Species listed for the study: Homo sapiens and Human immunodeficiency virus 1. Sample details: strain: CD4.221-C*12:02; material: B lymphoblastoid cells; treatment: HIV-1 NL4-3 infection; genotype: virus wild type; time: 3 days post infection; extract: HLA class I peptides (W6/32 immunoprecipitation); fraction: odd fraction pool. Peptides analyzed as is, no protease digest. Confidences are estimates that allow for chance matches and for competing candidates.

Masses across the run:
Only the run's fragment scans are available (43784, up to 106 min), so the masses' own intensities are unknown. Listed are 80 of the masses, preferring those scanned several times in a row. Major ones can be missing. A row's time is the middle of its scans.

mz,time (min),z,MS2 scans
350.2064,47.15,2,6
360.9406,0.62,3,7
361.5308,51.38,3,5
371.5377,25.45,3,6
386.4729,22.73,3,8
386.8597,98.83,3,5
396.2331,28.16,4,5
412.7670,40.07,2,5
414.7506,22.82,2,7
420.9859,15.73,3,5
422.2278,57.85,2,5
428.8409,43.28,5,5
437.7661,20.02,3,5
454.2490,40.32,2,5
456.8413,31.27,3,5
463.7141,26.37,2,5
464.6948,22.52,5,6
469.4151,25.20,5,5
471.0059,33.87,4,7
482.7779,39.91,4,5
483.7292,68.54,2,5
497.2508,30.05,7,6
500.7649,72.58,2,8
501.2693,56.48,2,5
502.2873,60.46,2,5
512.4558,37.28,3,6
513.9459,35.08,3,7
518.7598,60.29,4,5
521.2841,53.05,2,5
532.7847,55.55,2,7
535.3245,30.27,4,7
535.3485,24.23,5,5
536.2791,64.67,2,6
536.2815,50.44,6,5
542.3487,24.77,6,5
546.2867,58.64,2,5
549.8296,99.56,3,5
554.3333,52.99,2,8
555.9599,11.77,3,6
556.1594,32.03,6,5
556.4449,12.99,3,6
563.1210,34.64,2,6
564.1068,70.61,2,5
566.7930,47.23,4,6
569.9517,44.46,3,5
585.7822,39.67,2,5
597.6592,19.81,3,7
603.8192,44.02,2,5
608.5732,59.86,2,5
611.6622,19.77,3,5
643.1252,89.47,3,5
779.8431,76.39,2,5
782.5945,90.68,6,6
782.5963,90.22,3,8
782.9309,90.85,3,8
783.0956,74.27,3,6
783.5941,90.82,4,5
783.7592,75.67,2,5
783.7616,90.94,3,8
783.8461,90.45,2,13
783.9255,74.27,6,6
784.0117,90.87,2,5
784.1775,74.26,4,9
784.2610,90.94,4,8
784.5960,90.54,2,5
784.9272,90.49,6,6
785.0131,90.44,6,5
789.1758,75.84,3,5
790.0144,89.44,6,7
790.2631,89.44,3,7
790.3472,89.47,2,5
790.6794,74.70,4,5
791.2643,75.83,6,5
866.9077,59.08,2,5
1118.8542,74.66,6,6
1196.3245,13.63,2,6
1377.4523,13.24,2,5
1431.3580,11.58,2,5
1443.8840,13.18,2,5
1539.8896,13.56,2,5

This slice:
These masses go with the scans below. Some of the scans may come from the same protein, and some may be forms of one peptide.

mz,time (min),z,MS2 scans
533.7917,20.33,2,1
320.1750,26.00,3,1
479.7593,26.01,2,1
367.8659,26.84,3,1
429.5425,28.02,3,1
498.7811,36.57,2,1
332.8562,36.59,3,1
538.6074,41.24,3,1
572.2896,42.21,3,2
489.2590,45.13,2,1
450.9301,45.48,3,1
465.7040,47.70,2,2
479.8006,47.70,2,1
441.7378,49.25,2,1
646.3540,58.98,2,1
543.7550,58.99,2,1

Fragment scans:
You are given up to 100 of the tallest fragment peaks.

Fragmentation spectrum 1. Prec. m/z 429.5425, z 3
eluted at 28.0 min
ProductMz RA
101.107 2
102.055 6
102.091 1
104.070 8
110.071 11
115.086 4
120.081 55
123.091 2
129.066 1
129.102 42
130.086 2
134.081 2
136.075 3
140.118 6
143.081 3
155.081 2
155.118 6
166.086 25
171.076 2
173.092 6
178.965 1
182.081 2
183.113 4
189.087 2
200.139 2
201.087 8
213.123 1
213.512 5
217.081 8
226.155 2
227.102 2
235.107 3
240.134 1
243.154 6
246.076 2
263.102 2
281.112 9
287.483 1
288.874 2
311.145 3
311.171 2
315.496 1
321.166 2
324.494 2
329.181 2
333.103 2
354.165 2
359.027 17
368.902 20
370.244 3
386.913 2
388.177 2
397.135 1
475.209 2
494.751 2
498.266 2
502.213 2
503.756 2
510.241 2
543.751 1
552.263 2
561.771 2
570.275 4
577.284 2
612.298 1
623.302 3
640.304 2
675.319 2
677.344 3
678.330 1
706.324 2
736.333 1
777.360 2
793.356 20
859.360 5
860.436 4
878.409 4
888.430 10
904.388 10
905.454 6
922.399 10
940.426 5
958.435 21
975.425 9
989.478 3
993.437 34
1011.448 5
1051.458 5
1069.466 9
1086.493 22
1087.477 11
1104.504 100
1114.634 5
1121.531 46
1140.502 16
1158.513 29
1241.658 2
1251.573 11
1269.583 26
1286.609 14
Peaks accounted for: 166.086 -> y1, 281.112 -> y2, 675.319 -> y5, 958.435 -> y8, 1087.477 -> y9, 1158.513 -> y10, 200.139 -> b2, 329.181 -> b3, 612.298 -> b6, 905.454 -> b8, 503.756 -> b9(2+), 1121.531 -> b10, 263.102 -> y2-H2O, 940.426 -> y8-H2O, 1069.466 -> y9-H2O, 1140.502 -> y10-H2O, 183.113 -> b2-NH3, 311.171 -> b3-H2O, 888.430 -> b8-NH3, 989.478 -> b9-NH3, 494.751 -> b9-H2O(2+), 1104.504 -> b10-NH3, 552.263 -> b10-H2O(2+), 101.107 -> a1, 1286.609 -> p, 155.081 -> int(GP), 173.092 -> int(AE-CO), 189.087 -> int(TD-CO), 201.087 -> int(AE), 217.081 -> int(TD), 227.102 -> int(PE), 510.241 -> int(RHTD), 736.333 -> int(PERHTD), 102.055 -> imm(E), 110.071 -> imm(H), 120.081 -> imm(F)
Best match: KAEGPERHTDF
Est. probability: 99%
Source protein: Zinc finger protein 318 (ZNF318, Q5VUA4)

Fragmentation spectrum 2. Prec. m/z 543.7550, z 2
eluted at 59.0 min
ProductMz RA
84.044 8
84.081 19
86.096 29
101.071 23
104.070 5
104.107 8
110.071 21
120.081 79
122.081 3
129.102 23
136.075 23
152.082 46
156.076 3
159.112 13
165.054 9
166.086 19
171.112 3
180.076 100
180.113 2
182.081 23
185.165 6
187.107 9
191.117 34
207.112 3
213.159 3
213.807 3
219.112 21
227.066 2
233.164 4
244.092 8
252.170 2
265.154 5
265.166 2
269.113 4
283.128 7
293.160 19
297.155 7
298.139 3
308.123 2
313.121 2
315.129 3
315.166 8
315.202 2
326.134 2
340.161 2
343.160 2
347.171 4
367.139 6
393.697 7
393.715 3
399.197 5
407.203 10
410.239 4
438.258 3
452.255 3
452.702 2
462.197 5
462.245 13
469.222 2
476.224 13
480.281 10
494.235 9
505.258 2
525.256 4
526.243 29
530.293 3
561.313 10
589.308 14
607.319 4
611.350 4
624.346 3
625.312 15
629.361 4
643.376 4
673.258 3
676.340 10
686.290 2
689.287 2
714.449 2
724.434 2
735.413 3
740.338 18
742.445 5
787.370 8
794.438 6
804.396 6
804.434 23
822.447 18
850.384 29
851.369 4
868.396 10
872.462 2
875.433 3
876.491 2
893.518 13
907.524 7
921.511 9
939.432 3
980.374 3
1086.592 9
Peaks accounted for: 166.086 -> y1, 313.121 -> y2, 469.222 -> y3, 526.243 -> y4, 625.312 -> y5, 740.338 -> y6, 868.396 -> y7, 939.432 -> y8, 219.112 -> b2, 347.171 -> b3, 462.197 -> b4, 462.245 -> y4-CH4SO, 561.313 -> y5-CH4SO, 676.340 -> y6-CH4SO, 804.396 -> y7-CH4SO, 850.384 -> y7-H2O, 851.369 -> y7-NH3, 875.433 -> y8-CH4SO, 452.702 -> b8-NH3(2+), 191.117 -> a2, 315.129 -> int(AQD), 343.160 -> int(QDV), 84.044 -> imm(Q-NH3), 101.071 -> imm(Q), 120.081 -> imm(F)
Best match: FAQDVGRM[+15.9949]F
Est. probability: 99%
Source protein: Transcription intermediary factor 1-beta (TRIM28, Q13263)

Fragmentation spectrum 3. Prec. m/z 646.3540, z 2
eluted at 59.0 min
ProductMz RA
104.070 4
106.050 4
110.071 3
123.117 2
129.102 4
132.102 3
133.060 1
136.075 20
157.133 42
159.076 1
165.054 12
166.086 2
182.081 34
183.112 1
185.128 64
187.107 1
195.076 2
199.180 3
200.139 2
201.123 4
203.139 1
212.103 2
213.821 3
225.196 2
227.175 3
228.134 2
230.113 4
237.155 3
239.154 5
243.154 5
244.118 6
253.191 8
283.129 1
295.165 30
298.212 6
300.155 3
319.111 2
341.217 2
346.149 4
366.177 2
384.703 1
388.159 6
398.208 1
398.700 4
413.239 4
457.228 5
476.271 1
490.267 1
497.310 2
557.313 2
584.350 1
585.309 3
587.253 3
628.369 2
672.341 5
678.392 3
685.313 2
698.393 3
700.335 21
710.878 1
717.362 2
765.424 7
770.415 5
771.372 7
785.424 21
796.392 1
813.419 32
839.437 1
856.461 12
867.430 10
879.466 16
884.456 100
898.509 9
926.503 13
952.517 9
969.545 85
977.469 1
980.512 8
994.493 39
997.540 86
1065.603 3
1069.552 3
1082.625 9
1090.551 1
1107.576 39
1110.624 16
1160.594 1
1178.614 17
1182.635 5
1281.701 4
Peaks accounted for: 182.081 -> y1, 295.165 -> y2, 678.392 -> y5, 765.424 -> y6, 879.466 -> y7, 994.493 -> y8, 1107.576 -> y9, 1178.614 -> y10, 185.128 -> b2, 298.212 -> b3, 413.239 -> b4, 770.415 -> b7, 884.456 -> b8, 997.540 -> b9, 1110.624 -> b10, 977.469 -> y8-NH3, 1090.551 -> y9-NH3, 1160.594 -> y10-H2O, 867.430 -> b8-NH3, 980.512 -> b9-NH3, 490.267 -> b9-H2O(2+), 157.133 -> a2, 856.461 -> a8, 969.545 -> a9, 1082.625 -> a10, 199.180 -> int(IL-CO), 200.139 -> int(NI-CO), 227.175 -> int(IL), 228.134 -> int(NI), 300.155 -> int(AID), 341.217 -> int(NIL), 136.075 -> imm(Y)
Best match: IAIDNSRNILY
Est. probability: 99%
Source protein: Nuclear pore complex protein Nup155 (NUP155, O75694)

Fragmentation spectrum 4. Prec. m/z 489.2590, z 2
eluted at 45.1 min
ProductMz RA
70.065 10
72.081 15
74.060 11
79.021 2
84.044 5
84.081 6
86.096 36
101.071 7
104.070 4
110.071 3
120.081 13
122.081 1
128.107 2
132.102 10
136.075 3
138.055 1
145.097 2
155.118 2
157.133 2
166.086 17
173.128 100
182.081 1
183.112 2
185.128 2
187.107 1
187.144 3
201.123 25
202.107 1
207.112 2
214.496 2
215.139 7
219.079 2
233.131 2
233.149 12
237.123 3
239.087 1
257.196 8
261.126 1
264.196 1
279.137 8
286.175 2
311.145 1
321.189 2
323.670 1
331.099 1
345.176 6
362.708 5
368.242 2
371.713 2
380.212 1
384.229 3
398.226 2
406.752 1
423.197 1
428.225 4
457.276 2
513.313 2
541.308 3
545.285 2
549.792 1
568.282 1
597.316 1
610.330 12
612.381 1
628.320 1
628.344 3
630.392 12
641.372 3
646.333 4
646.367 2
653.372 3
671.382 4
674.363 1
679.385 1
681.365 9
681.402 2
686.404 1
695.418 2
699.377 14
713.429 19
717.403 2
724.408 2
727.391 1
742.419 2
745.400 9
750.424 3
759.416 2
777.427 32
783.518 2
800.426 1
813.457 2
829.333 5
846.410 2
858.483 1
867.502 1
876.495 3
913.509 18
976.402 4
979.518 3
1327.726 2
Peaks accounted for: 132.102 -> y1, 279.137 -> y2, 428.225 -> b4, 541.308 -> b5, 628.344 -> b6, 699.377 -> b7, 846.410 -> b8, 215.139 -> y2-CH4SO, 261.126 -> y2-H2O, 286.175 -> y3-CH4SO, 610.330 -> b6-H2O, 681.365 -> b7-H2O, 513.313 -> a5, 671.382 -> a7, 84.044 -> imm(E-H2O), 86.096 -> imm(L/I)
Best match: RAAEISAM[+15.9949]L
Est. probability: 85%
Source protein: Ribonucleases P/MRP protein subunit POP1 (POP1, Q99575)

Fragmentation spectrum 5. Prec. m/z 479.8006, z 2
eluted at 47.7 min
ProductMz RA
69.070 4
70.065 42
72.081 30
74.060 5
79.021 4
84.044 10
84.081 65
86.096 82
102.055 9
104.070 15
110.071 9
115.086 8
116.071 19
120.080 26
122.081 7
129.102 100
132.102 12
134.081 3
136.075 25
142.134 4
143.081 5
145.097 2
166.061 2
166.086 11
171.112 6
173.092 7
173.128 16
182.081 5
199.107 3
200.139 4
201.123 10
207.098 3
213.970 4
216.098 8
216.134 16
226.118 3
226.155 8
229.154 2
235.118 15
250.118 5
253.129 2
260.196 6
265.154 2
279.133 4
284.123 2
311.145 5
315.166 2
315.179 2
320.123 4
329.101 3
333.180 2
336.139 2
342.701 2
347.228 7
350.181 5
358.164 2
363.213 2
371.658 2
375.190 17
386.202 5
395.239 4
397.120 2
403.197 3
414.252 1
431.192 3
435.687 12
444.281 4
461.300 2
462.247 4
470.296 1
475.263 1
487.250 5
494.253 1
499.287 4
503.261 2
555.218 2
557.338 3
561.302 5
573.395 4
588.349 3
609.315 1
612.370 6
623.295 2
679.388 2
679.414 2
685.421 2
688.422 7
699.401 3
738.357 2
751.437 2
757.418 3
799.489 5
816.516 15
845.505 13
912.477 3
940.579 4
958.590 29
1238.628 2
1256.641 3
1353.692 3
Peaks accounted for: 132.102 -> y1, 260.196 -> y2, 347.228 -> y3, 573.395 -> y5, 688.422 -> y6, 816.516 -> y7, 444.281 -> y8(2+), 143.081 -> b2, 386.202 -> b4, 499.287 -> b5, 612.370 -> b6, 699.401 -> b7, 414.252 -> b8(2+), 799.489 -> y7-NH3, 115.086 -> a2, 958.590 -> p, 315.166 -> int(AKD), 470.296 -> int(KDLI), 84.081 -> imm(K-NH3), 86.096 -> imm(L/I)
Best match: AAKDLISKL
Est. probability: 99%
Source protein: MAP kinase-interacting serine/threonine-protein kinase 2 (MKNK2, Q9HBH9)

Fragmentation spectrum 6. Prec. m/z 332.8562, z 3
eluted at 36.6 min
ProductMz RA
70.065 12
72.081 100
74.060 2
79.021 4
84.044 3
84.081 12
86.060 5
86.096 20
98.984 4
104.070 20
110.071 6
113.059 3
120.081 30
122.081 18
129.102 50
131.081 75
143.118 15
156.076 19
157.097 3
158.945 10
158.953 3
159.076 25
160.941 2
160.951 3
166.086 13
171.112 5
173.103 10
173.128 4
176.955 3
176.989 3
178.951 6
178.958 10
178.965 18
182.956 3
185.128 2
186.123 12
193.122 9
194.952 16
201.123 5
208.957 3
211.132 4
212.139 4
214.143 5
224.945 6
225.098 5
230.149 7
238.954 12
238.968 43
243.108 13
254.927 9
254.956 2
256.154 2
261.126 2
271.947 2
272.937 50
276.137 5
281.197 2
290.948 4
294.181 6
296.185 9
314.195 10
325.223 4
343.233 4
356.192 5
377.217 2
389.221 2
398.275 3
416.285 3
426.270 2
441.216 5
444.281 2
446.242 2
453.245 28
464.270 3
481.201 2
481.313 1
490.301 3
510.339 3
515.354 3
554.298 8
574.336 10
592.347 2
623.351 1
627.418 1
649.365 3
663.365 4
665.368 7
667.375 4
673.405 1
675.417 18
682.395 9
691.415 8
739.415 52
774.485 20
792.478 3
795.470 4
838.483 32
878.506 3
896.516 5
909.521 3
Peaks accounted for: 166.086 -> y1, 294.181 -> y2, 441.216 -> y3, 554.298 -> y4, 682.395 -> y5, 739.415 -> y6, 838.483 -> y7, 909.521 -> y8, 159.076 -> b2, 377.217 -> y3-CH4SO, 490.301 -> y4-CH4SO, 665.368 -> y5-NH3, 675.417 -> y6-CH4SO, 774.485 -> y7-CH4SO, 131.081 -> a2, 230.149 -> a3, 389.221 -> int(KIM[+15.9949]), 398.275 -> int(VGKI), 446.242 -> int(GKIM[+15.9949]), 72.081 -> imm(V), 84.081 -> imm(K-NH3), 86.096 -> imm(L/I), 120.081 -> imm(F)
Best match: SAVGKIM[+15.9949]KF
Est. probability: 99%
Source protein: Importin-5 (IPO5, O00410)
Probably co-isolated: VTKLTPLSH [z=3] - 156.076 -> y1, 201.123 -> b2, 243.108 -> y2, 356.192 -> y3, 453.245 -> y4, 667.375 -> y6, 795.470 -> y7, 896.516 -> y8

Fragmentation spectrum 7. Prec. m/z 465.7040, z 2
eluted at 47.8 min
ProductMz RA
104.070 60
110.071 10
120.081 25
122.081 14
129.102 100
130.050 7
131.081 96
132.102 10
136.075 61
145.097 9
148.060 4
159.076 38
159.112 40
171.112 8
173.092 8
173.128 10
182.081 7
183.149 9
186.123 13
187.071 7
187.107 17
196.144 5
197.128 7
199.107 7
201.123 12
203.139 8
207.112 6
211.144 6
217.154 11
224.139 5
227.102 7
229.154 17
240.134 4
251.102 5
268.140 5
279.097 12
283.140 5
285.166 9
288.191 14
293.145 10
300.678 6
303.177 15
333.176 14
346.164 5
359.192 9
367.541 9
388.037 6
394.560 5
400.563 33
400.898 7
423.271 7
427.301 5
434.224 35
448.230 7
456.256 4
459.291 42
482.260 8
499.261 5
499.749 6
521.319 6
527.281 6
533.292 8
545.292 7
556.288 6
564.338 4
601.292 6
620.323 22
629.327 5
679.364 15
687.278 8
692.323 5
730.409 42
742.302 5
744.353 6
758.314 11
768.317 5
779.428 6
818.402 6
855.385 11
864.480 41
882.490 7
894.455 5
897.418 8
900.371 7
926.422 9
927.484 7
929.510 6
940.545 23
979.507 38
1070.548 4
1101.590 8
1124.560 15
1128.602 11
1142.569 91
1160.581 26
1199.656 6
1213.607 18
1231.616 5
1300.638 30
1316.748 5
Peaks accounted for: no assignments
Best match: not identified

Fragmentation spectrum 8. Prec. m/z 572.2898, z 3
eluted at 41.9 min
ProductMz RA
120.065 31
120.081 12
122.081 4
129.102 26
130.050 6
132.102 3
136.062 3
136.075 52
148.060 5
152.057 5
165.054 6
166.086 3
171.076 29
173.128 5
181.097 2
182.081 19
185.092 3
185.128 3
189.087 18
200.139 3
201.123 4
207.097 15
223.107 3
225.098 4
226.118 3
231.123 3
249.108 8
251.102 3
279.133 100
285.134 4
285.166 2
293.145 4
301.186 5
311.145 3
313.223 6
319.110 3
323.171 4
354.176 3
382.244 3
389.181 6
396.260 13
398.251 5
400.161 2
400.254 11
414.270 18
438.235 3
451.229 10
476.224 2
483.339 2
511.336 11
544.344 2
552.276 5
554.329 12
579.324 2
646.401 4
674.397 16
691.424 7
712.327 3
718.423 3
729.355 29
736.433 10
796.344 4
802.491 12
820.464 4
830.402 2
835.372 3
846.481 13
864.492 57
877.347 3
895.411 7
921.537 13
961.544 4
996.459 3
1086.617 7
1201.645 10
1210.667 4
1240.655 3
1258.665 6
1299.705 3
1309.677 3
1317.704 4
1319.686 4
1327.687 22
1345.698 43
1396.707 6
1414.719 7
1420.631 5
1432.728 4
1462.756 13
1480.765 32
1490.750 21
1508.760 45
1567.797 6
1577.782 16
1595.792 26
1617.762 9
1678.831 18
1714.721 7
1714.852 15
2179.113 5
Peaks accounted for: 120.065 -> y1, 207.097 -> y2, 285.166 -> b2, 398.251 -> b3, 511.336 -> b4, 674.397 -> b5, 802.491 -> b6, 1086.617 -> b8, 1201.645 -> b9, 1258.665 -> b10, 1345.698 -> b11, 1508.760 -> b12, 1595.792 -> b13, 189.087 -> y2-H2O, 921.537 -> b7-H2O, 1240.655 -> b10-H2O, 1327.687 -> b11-H2O, 1490.750 -> b12-H2O, 1577.782 -> b13-H2O, 483.339 -> a4, 646.401 -> a5, 1317.704 -> a11, 1480.765 -> a12, 1567.797 -> a13, 1714.852 -> p, 400.161 -> int(HFD), 120.081 -> imm(F), 136.075 -> imm(Y)
Best match: RQLLYKHFDGSYST
Est. probability: 99%
Source protein: Alpha-2-macroglobulin (A2M, Q7SIH1, Bos taurus), a common contaminant

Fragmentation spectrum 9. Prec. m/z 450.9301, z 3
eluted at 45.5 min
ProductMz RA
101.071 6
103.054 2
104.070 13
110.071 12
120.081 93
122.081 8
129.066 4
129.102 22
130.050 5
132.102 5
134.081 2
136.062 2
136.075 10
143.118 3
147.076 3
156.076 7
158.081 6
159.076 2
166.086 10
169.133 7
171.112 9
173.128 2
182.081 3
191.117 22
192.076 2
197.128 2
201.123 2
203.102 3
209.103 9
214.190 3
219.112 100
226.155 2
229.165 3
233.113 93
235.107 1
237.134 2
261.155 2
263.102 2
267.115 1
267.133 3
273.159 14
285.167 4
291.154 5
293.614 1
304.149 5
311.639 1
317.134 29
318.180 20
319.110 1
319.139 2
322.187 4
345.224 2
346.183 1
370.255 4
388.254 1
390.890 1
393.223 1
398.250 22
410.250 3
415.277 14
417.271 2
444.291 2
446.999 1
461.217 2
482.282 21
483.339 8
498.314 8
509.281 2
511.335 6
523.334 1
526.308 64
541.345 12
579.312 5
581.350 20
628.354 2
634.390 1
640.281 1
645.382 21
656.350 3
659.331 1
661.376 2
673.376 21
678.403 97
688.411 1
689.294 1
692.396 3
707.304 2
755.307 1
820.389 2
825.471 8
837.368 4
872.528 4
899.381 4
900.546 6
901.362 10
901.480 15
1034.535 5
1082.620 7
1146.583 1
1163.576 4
Peaks accounted for: 156.076 -> y1, 482.282 -> y4, 581.350 -> y5, 678.403 -> y6, 825.471 -> y7, 285.167 -> b3, 398.250 -> b4, 526.308 -> b5, 673.376 -> b6, 1082.620 -> b10, 661.376 -> y6-NH3, 134.081 -> b3-H2O(2+), 191.117 -> b4-NH3(2+), 509.281 -> b5-NH3, 656.350 -> b6-NH3, 370.255 -> a4, 498.314 -> a5, 645.382 -> a6, 129.066 -> int(AG), 143.118 -> int(GL-CO), 169.133 -> int(PV-CO), 171.112 -> int(GL), 197.128 -> int(PV), 410.250 -> int(PVGR), 523.334 -> int(PVGRI), 101.071 -> imm(Q), 110.071 -> imm(H), 120.081 -> imm(F)
Best match: RAGLQFPVGRIH
Est. probability: 99%
Source protein: Histone H2A.Z (H2AZ1, P0C0S5) (or a close relative)

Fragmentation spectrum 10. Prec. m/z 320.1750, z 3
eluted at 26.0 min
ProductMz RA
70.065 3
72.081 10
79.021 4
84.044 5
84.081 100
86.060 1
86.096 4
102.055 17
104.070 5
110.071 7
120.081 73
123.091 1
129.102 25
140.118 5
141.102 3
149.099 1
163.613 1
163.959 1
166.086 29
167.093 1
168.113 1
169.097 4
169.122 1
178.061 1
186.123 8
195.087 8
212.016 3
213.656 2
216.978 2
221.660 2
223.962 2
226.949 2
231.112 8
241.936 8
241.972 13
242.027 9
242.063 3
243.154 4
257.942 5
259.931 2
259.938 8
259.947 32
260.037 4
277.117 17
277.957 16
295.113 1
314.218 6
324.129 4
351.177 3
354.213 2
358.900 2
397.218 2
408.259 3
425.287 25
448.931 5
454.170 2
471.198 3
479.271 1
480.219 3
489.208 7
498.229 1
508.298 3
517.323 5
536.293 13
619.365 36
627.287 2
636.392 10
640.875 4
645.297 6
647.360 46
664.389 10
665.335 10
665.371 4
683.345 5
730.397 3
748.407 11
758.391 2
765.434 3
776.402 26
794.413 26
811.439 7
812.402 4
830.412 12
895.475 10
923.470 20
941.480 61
Peaks accounted for: 166.086 -> y1, 489.208 -> y4, 645.297 -> y6, 830.412 -> y8, 186.123 -> b2, 314.218 -> b3, 664.389 -> b7, 397.218 -> b8(2+), 277.117 -> y2-H2O, 471.198 -> y4-H2O, 627.287 -> y6-H2O, 812.402 -> y8-H2O, 168.113 -> b2-H2O, 169.097 -> b2-NH3, 149.099 -> b3-NH3(2+), 354.213 -> b4-NH3, 647.360 -> b7-NH3, 776.402 -> b8-NH3, 636.392 -> a7, 324.129 -> int(GHE), 351.177 -> int(GVGH), 72.081 -> imm(V), 84.044 -> imm(E-H2O), 84.081 -> imm(K-NH3), 102.055 -> imm(E), 110.071 -> imm(H), 120.081 -> imm(F)
Best match: KGKGVGHEF
Est. probability: 99%
Source protein: Ral GTPase-activating protein subunit alpha-1 (RALGAPA1, Q6GYQ0)

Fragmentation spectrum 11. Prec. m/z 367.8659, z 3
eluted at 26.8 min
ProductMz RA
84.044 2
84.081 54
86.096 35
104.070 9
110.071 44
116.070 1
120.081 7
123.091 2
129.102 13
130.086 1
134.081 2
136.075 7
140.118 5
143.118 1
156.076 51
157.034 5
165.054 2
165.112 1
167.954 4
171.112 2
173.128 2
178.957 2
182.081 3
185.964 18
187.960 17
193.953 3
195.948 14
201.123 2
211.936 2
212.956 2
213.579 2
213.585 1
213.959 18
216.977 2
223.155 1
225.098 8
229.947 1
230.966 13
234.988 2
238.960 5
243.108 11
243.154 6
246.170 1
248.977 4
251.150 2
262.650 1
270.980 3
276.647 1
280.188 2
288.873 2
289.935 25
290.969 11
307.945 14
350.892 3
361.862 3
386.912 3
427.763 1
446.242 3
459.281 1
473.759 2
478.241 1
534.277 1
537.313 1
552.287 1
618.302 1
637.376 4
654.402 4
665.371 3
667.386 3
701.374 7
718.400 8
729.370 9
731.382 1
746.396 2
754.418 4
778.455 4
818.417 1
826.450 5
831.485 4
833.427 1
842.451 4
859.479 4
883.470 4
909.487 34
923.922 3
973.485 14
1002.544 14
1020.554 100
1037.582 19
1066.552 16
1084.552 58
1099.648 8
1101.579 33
Peaks accounted for: 156.076 -> y1, 243.108 -> y2, 826.450 -> y8, 973.485 -> y9, 746.396 -> b7, 859.479 -> b8, 473.759 -> b9(2+), 225.098 -> y2-H2O, 909.487 -> y9-CH4SO, 478.241 -> y9-H2O(2+), 729.370 -> b7-NH3, 842.451 -> b8-NH3, 718.400 -> a7, 831.485 -> a8, 361.862 -> p-H2O(3+), 1101.579 -> p, 84.081 -> imm(K-NH3), 86.096 -> imm(L/I), 110.071 -> imm(H)
Best match: KM[+15.9949]RGGSILSH
Est. probability: 85%
Source protein: MAP kinase-interacting serine/threonine-protein kinase 2 (MKNK2, Q9HBH9)

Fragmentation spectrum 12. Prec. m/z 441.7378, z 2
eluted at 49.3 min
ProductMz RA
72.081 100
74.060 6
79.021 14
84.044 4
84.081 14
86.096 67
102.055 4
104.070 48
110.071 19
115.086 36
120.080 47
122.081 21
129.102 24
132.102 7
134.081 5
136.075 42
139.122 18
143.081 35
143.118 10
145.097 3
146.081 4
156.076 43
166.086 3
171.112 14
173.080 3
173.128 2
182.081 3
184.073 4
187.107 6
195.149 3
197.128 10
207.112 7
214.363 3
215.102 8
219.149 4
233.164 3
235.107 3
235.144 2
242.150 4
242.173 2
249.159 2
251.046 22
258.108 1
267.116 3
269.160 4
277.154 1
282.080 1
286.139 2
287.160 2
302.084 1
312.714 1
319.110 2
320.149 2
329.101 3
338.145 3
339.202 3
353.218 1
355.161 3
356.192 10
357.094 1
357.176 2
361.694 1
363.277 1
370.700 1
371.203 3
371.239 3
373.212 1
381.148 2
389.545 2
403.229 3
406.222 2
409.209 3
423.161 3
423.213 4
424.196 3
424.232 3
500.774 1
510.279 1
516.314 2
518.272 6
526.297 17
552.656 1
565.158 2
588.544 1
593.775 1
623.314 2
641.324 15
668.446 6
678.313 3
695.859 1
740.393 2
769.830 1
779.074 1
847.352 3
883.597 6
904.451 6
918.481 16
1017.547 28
Peaks accounted for: 156.076 -> y1, 269.160 -> y2, 356.192 -> y3, 235.144 -> y4(2+), 526.297 -> y5, 641.324 -> y6, 740.393 -> y7, 370.700 -> y7(2+), 406.222 -> y8(2+), 143.081 -> b2, 242.150 -> b3, 357.176 -> b4, 623.314 -> y6-H2O, 361.694 -> y7-H2O(2+), 115.086 -> a2, 143.118 -> int(AV-CO), 171.112 -> int(AV), 187.107 -> int(VD-CO), 215.102 -> int(VD), 286.139 -> int(AVD), 72.081 -> imm(V), 86.096 -> imm(L/I), 110.071 -> imm(H)
Best match: AAVDGISLH
Est. probability: 99%
Source protein: Nuclear pore complex protein Nup155 (NUP155, O75694)

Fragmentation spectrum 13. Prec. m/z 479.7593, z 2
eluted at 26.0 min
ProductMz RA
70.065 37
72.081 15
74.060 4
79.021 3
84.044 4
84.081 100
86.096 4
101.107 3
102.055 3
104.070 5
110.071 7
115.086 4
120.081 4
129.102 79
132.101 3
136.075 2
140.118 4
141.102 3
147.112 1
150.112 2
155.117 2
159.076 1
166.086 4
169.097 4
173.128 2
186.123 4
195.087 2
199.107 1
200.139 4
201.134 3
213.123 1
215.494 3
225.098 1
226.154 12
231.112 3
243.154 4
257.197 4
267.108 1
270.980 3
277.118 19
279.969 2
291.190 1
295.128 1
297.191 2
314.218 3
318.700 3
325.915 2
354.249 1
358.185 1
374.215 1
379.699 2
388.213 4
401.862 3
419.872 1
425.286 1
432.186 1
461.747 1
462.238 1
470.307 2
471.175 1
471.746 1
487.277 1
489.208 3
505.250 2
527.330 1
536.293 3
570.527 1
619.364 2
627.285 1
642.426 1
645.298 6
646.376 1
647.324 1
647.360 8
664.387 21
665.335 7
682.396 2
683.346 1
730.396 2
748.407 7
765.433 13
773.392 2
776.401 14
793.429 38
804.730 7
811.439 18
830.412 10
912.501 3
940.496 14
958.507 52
The same neutral mass as scan 10, at another charge and at about the same time. Recurring here: scan 10's b2, b3, b7, y1, y4, y6 and y8.
Peaks accounted for: 166.086 -> y1, 295.128 -> y2, 432.186 -> y3, 489.208 -> y4, 645.298 -> y6, 773.392 -> y7, 830.412 -> y8, 186.123 -> b2, 314.218 -> b3, 470.307 -> b5, 527.330 -> b6, 664.387 -> b7, 793.429 -> b8, 277.118 -> y2-H2O, 627.285 -> y6-H2O, 169.097 -> b2-NH3, 297.191 -> b3-NH3, 646.376 -> b7-H2O, 647.360 -> b7-NH3, 776.401 -> b8-NH3, 388.213 -> b8-H2O(2+), 101.107 -> a1, 765.433 -> a8, 958.507 -> p, 72.081 -> imm(V), 84.044 -> imm(E-H2O), 84.081 -> imm(K-NH3), 102.055 -> imm(E), 110.071 -> imm(H), 120.081 -> imm(F)
Best match: KGKGVGHEF
Est. probability: 99%
Source protein: Ral GTPase-activating protein subunit alpha-1 (RALGAPA1, Q6GYQ0)

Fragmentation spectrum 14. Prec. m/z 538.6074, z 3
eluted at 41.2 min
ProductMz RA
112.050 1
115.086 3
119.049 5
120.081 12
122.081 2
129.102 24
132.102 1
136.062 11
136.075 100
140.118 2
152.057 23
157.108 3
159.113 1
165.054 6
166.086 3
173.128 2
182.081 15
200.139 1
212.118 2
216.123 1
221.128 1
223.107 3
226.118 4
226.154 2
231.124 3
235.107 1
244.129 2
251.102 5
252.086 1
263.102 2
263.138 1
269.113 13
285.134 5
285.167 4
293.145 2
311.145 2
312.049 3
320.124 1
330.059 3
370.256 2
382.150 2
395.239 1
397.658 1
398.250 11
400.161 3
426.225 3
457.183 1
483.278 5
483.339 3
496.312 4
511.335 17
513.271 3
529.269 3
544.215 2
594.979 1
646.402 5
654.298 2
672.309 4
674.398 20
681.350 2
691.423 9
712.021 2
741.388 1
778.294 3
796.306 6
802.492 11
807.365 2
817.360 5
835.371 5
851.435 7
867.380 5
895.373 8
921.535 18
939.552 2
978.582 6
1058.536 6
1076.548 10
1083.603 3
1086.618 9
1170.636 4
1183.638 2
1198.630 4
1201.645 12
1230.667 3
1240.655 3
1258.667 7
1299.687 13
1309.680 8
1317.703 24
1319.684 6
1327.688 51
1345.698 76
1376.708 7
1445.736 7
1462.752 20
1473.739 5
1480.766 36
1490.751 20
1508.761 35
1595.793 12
Compared with scan 8, the neutral mass is about 101.05 Da lighter. Shared peaks include scan 8's b4, b5, b6, b8, b9, b10, b11 and b12.
Peaks accounted for: 269.113 -> y2, 285.167 -> b2, 398.250 -> b3, 511.335 -> b4, 674.398 -> b5, 802.492 -> b6, 939.552 -> b7, 1086.618 -> b8, 1201.645 -> b9, 1258.667 -> b10, 1345.698 -> b11, 1508.761 -> b12, 251.102 -> y2-H2O, 397.658 -> y7-H2O(2+), 921.535 -> b7-H2O, 1183.638 -> b9-H2O, 1240.655 -> b10-H2O, 1327.688 -> b11-H2O, 1490.751 -> b12-H2O, 370.256 -> a3, 483.339 -> a4, 646.402 -> a5, 1230.667 -> a10, 1317.703 -> a11, 1480.766 -> a12, 235.107 -> int(FD-CO), 263.102 -> int(FD), 285.134 -> int(HF), 320.124 -> int(FDG), 400.161 -> int(HFD), 457.183 -> int(HFDG), 120.081 -> imm(F), 136.075 -> imm(Y)
Best match: RQLLYKHFDGSYS
Est. probability: 99%
Source protein: Alpha-2-macroglobulin (A2M, Q7SIH1, Bos taurus), a common contaminant

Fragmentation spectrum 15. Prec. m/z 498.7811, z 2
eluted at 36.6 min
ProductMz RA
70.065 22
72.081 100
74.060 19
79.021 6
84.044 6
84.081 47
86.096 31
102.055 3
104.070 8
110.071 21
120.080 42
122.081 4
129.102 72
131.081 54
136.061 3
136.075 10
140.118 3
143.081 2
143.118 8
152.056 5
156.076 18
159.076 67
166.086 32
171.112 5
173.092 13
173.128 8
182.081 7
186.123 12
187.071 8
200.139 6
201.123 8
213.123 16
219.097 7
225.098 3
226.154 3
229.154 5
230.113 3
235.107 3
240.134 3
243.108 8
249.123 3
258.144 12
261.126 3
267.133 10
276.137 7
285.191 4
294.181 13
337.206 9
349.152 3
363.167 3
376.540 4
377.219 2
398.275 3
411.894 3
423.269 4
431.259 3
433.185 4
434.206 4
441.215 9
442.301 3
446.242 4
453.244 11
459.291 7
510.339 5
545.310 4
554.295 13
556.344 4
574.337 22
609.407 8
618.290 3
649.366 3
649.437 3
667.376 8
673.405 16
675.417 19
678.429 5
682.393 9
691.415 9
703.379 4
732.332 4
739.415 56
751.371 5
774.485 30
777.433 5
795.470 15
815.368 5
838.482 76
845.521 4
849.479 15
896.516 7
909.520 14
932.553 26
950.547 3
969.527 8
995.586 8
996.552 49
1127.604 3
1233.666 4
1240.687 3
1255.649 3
Same neutral mass as scan 6, in a different charge state and at about the same time. Recurring here: that scan's y1, y2, y3, y4, y5, y6, y7 and y8.
Peaks accounted for: 166.086 -> y1, 294.181 -> y2, 441.215 -> y3, 554.295 -> y4, 682.393 -> y5, 739.415 -> y6, 838.482 -> y7, 909.520 -> y8, 159.076 -> b2, 258.144 -> b3, 556.344 -> b6, 703.379 -> b7, 377.219 -> y3-CH4SO, 675.417 -> y6-CH4SO, 774.485 -> y7-CH4SO, 845.521 -> y8-CH4SO, 240.134 -> b3-H2O, 131.081 -> a2, 996.552 -> p, 143.118 -> int(AV-CO), 171.112 -> int(AV), 186.123 -> int(GK), 261.126 -> int(IM[+15.9949]), 276.137 -> int(M[+15.9949]K), 285.191 -> int(VGK), 398.275 -> int(VGKI), 446.242 -> int(GKIM[+15.9949]), 72.081 -> imm(V), 84.081 -> imm(K-NH3), 86.096 -> imm(L/I), 120.080 -> imm(F)
Best match: SAVGKIM[+15.9949]KF
Est. probability: 99%
Source protein: Importin-5 (IPO5, O00410)
Probably co-isolated: VTKLTPLSH [z=2] - 156.076 -> y1, 201.123 -> b2, 243.108 -> y2, 442.301 -> b4, 453.244 -> y4, 667.376 -> y6, 795.470 -> y7, 896.516 -> y8

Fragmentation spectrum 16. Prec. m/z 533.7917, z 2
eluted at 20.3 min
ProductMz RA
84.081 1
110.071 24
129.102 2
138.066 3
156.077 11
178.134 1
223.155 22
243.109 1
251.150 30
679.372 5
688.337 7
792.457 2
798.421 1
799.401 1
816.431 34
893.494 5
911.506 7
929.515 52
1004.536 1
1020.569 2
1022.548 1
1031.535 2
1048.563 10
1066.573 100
Peaks accounted for: 156.077 -> y1, 243.109 -> y2, 688.337 -> y6, 816.431 -> y7, 929.515 -> y8, 251.150 -> b2, 911.506 -> b8, 138.066 -> y1-H2O, 798.421 -> y7-H2O, 799.401 -> y7-NH3, 893.494 -> b8-H2O, 223.155 -> a2, 1066.573 -> p, 84.081 -> imm(K-NH3), 110.071 -> imm(H)
Best match: HLKSRTTSH
Est. probability: 99%
Source protein: Histone H2A.Z (H2AZ1, P0C0S5)

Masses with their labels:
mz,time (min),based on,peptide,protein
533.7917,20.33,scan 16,HLKSRTTSH,H2AZ1
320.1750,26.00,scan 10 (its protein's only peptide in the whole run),KGKGVGHEF,RALGAPA1 (rests on one peptide)
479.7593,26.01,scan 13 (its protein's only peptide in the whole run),KGKGVGHEF,RALGAPA1 (rests on one peptide)
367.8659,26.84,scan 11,KM[+15.9949]RGGSILSH,MKNK2
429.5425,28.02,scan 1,KAEGPERHTDF,ZNF318
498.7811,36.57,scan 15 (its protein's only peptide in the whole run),SAVGKIM[+15.9949]KF,IPO5 (rests on one peptide)
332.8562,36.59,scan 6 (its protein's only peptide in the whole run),SAVGKIM[+15.9949]KF,IPO5 (rests on one peptide)
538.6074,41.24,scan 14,RQLLYKHFDGSYS,"A2M of Bos taurus, a contaminant"
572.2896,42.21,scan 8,RQLLYKHFDGSYST,"A2M of Bos taurus, a contaminant"
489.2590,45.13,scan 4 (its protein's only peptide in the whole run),RAAEISAM[+15.9949]L,POP1 (rests on one peptide)
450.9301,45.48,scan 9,RAGLQFPVGRIH,H2AZ1 (or a close relative)
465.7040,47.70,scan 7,unassigned,-
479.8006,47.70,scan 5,AAKDLISKL,MKNK2
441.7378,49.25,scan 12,AAVDGISLH,NUP155
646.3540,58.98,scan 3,IAIDNSRNILY,NUP155
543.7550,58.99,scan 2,FAQDVGRM[+15.9949]F,TRIM28

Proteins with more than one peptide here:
- Scans 3 and 12: 2 peptides of Nuclear pore complex protein Nup155 (NUP155, O75694). These scans cover residues 282-292 and 850-858 of its 1391 residues.
- Scans 5 and 11: 2 peptides of MAP kinase-interacting serine/threonine-protein kinase 2 (MKNK2, Q9HBH9). These scans cover residues 161-170 and 340-348 of its 465 residues.
- Scans 8 and 14: 2 peptides of Alpha-2-macroglobulin (A2M, Q7SIH1, Bos taurus), a common contaminant. These scans cover residues 1051-1064 of its 1510 residues.
- Scans 9 and 16: 2 peptides of Histone H2A.Z (H2AZ1, P0C0S5). These scans cover residues 23-34 and 36-44 of its 128 residues. 1 of the peptides could also come from a close relative.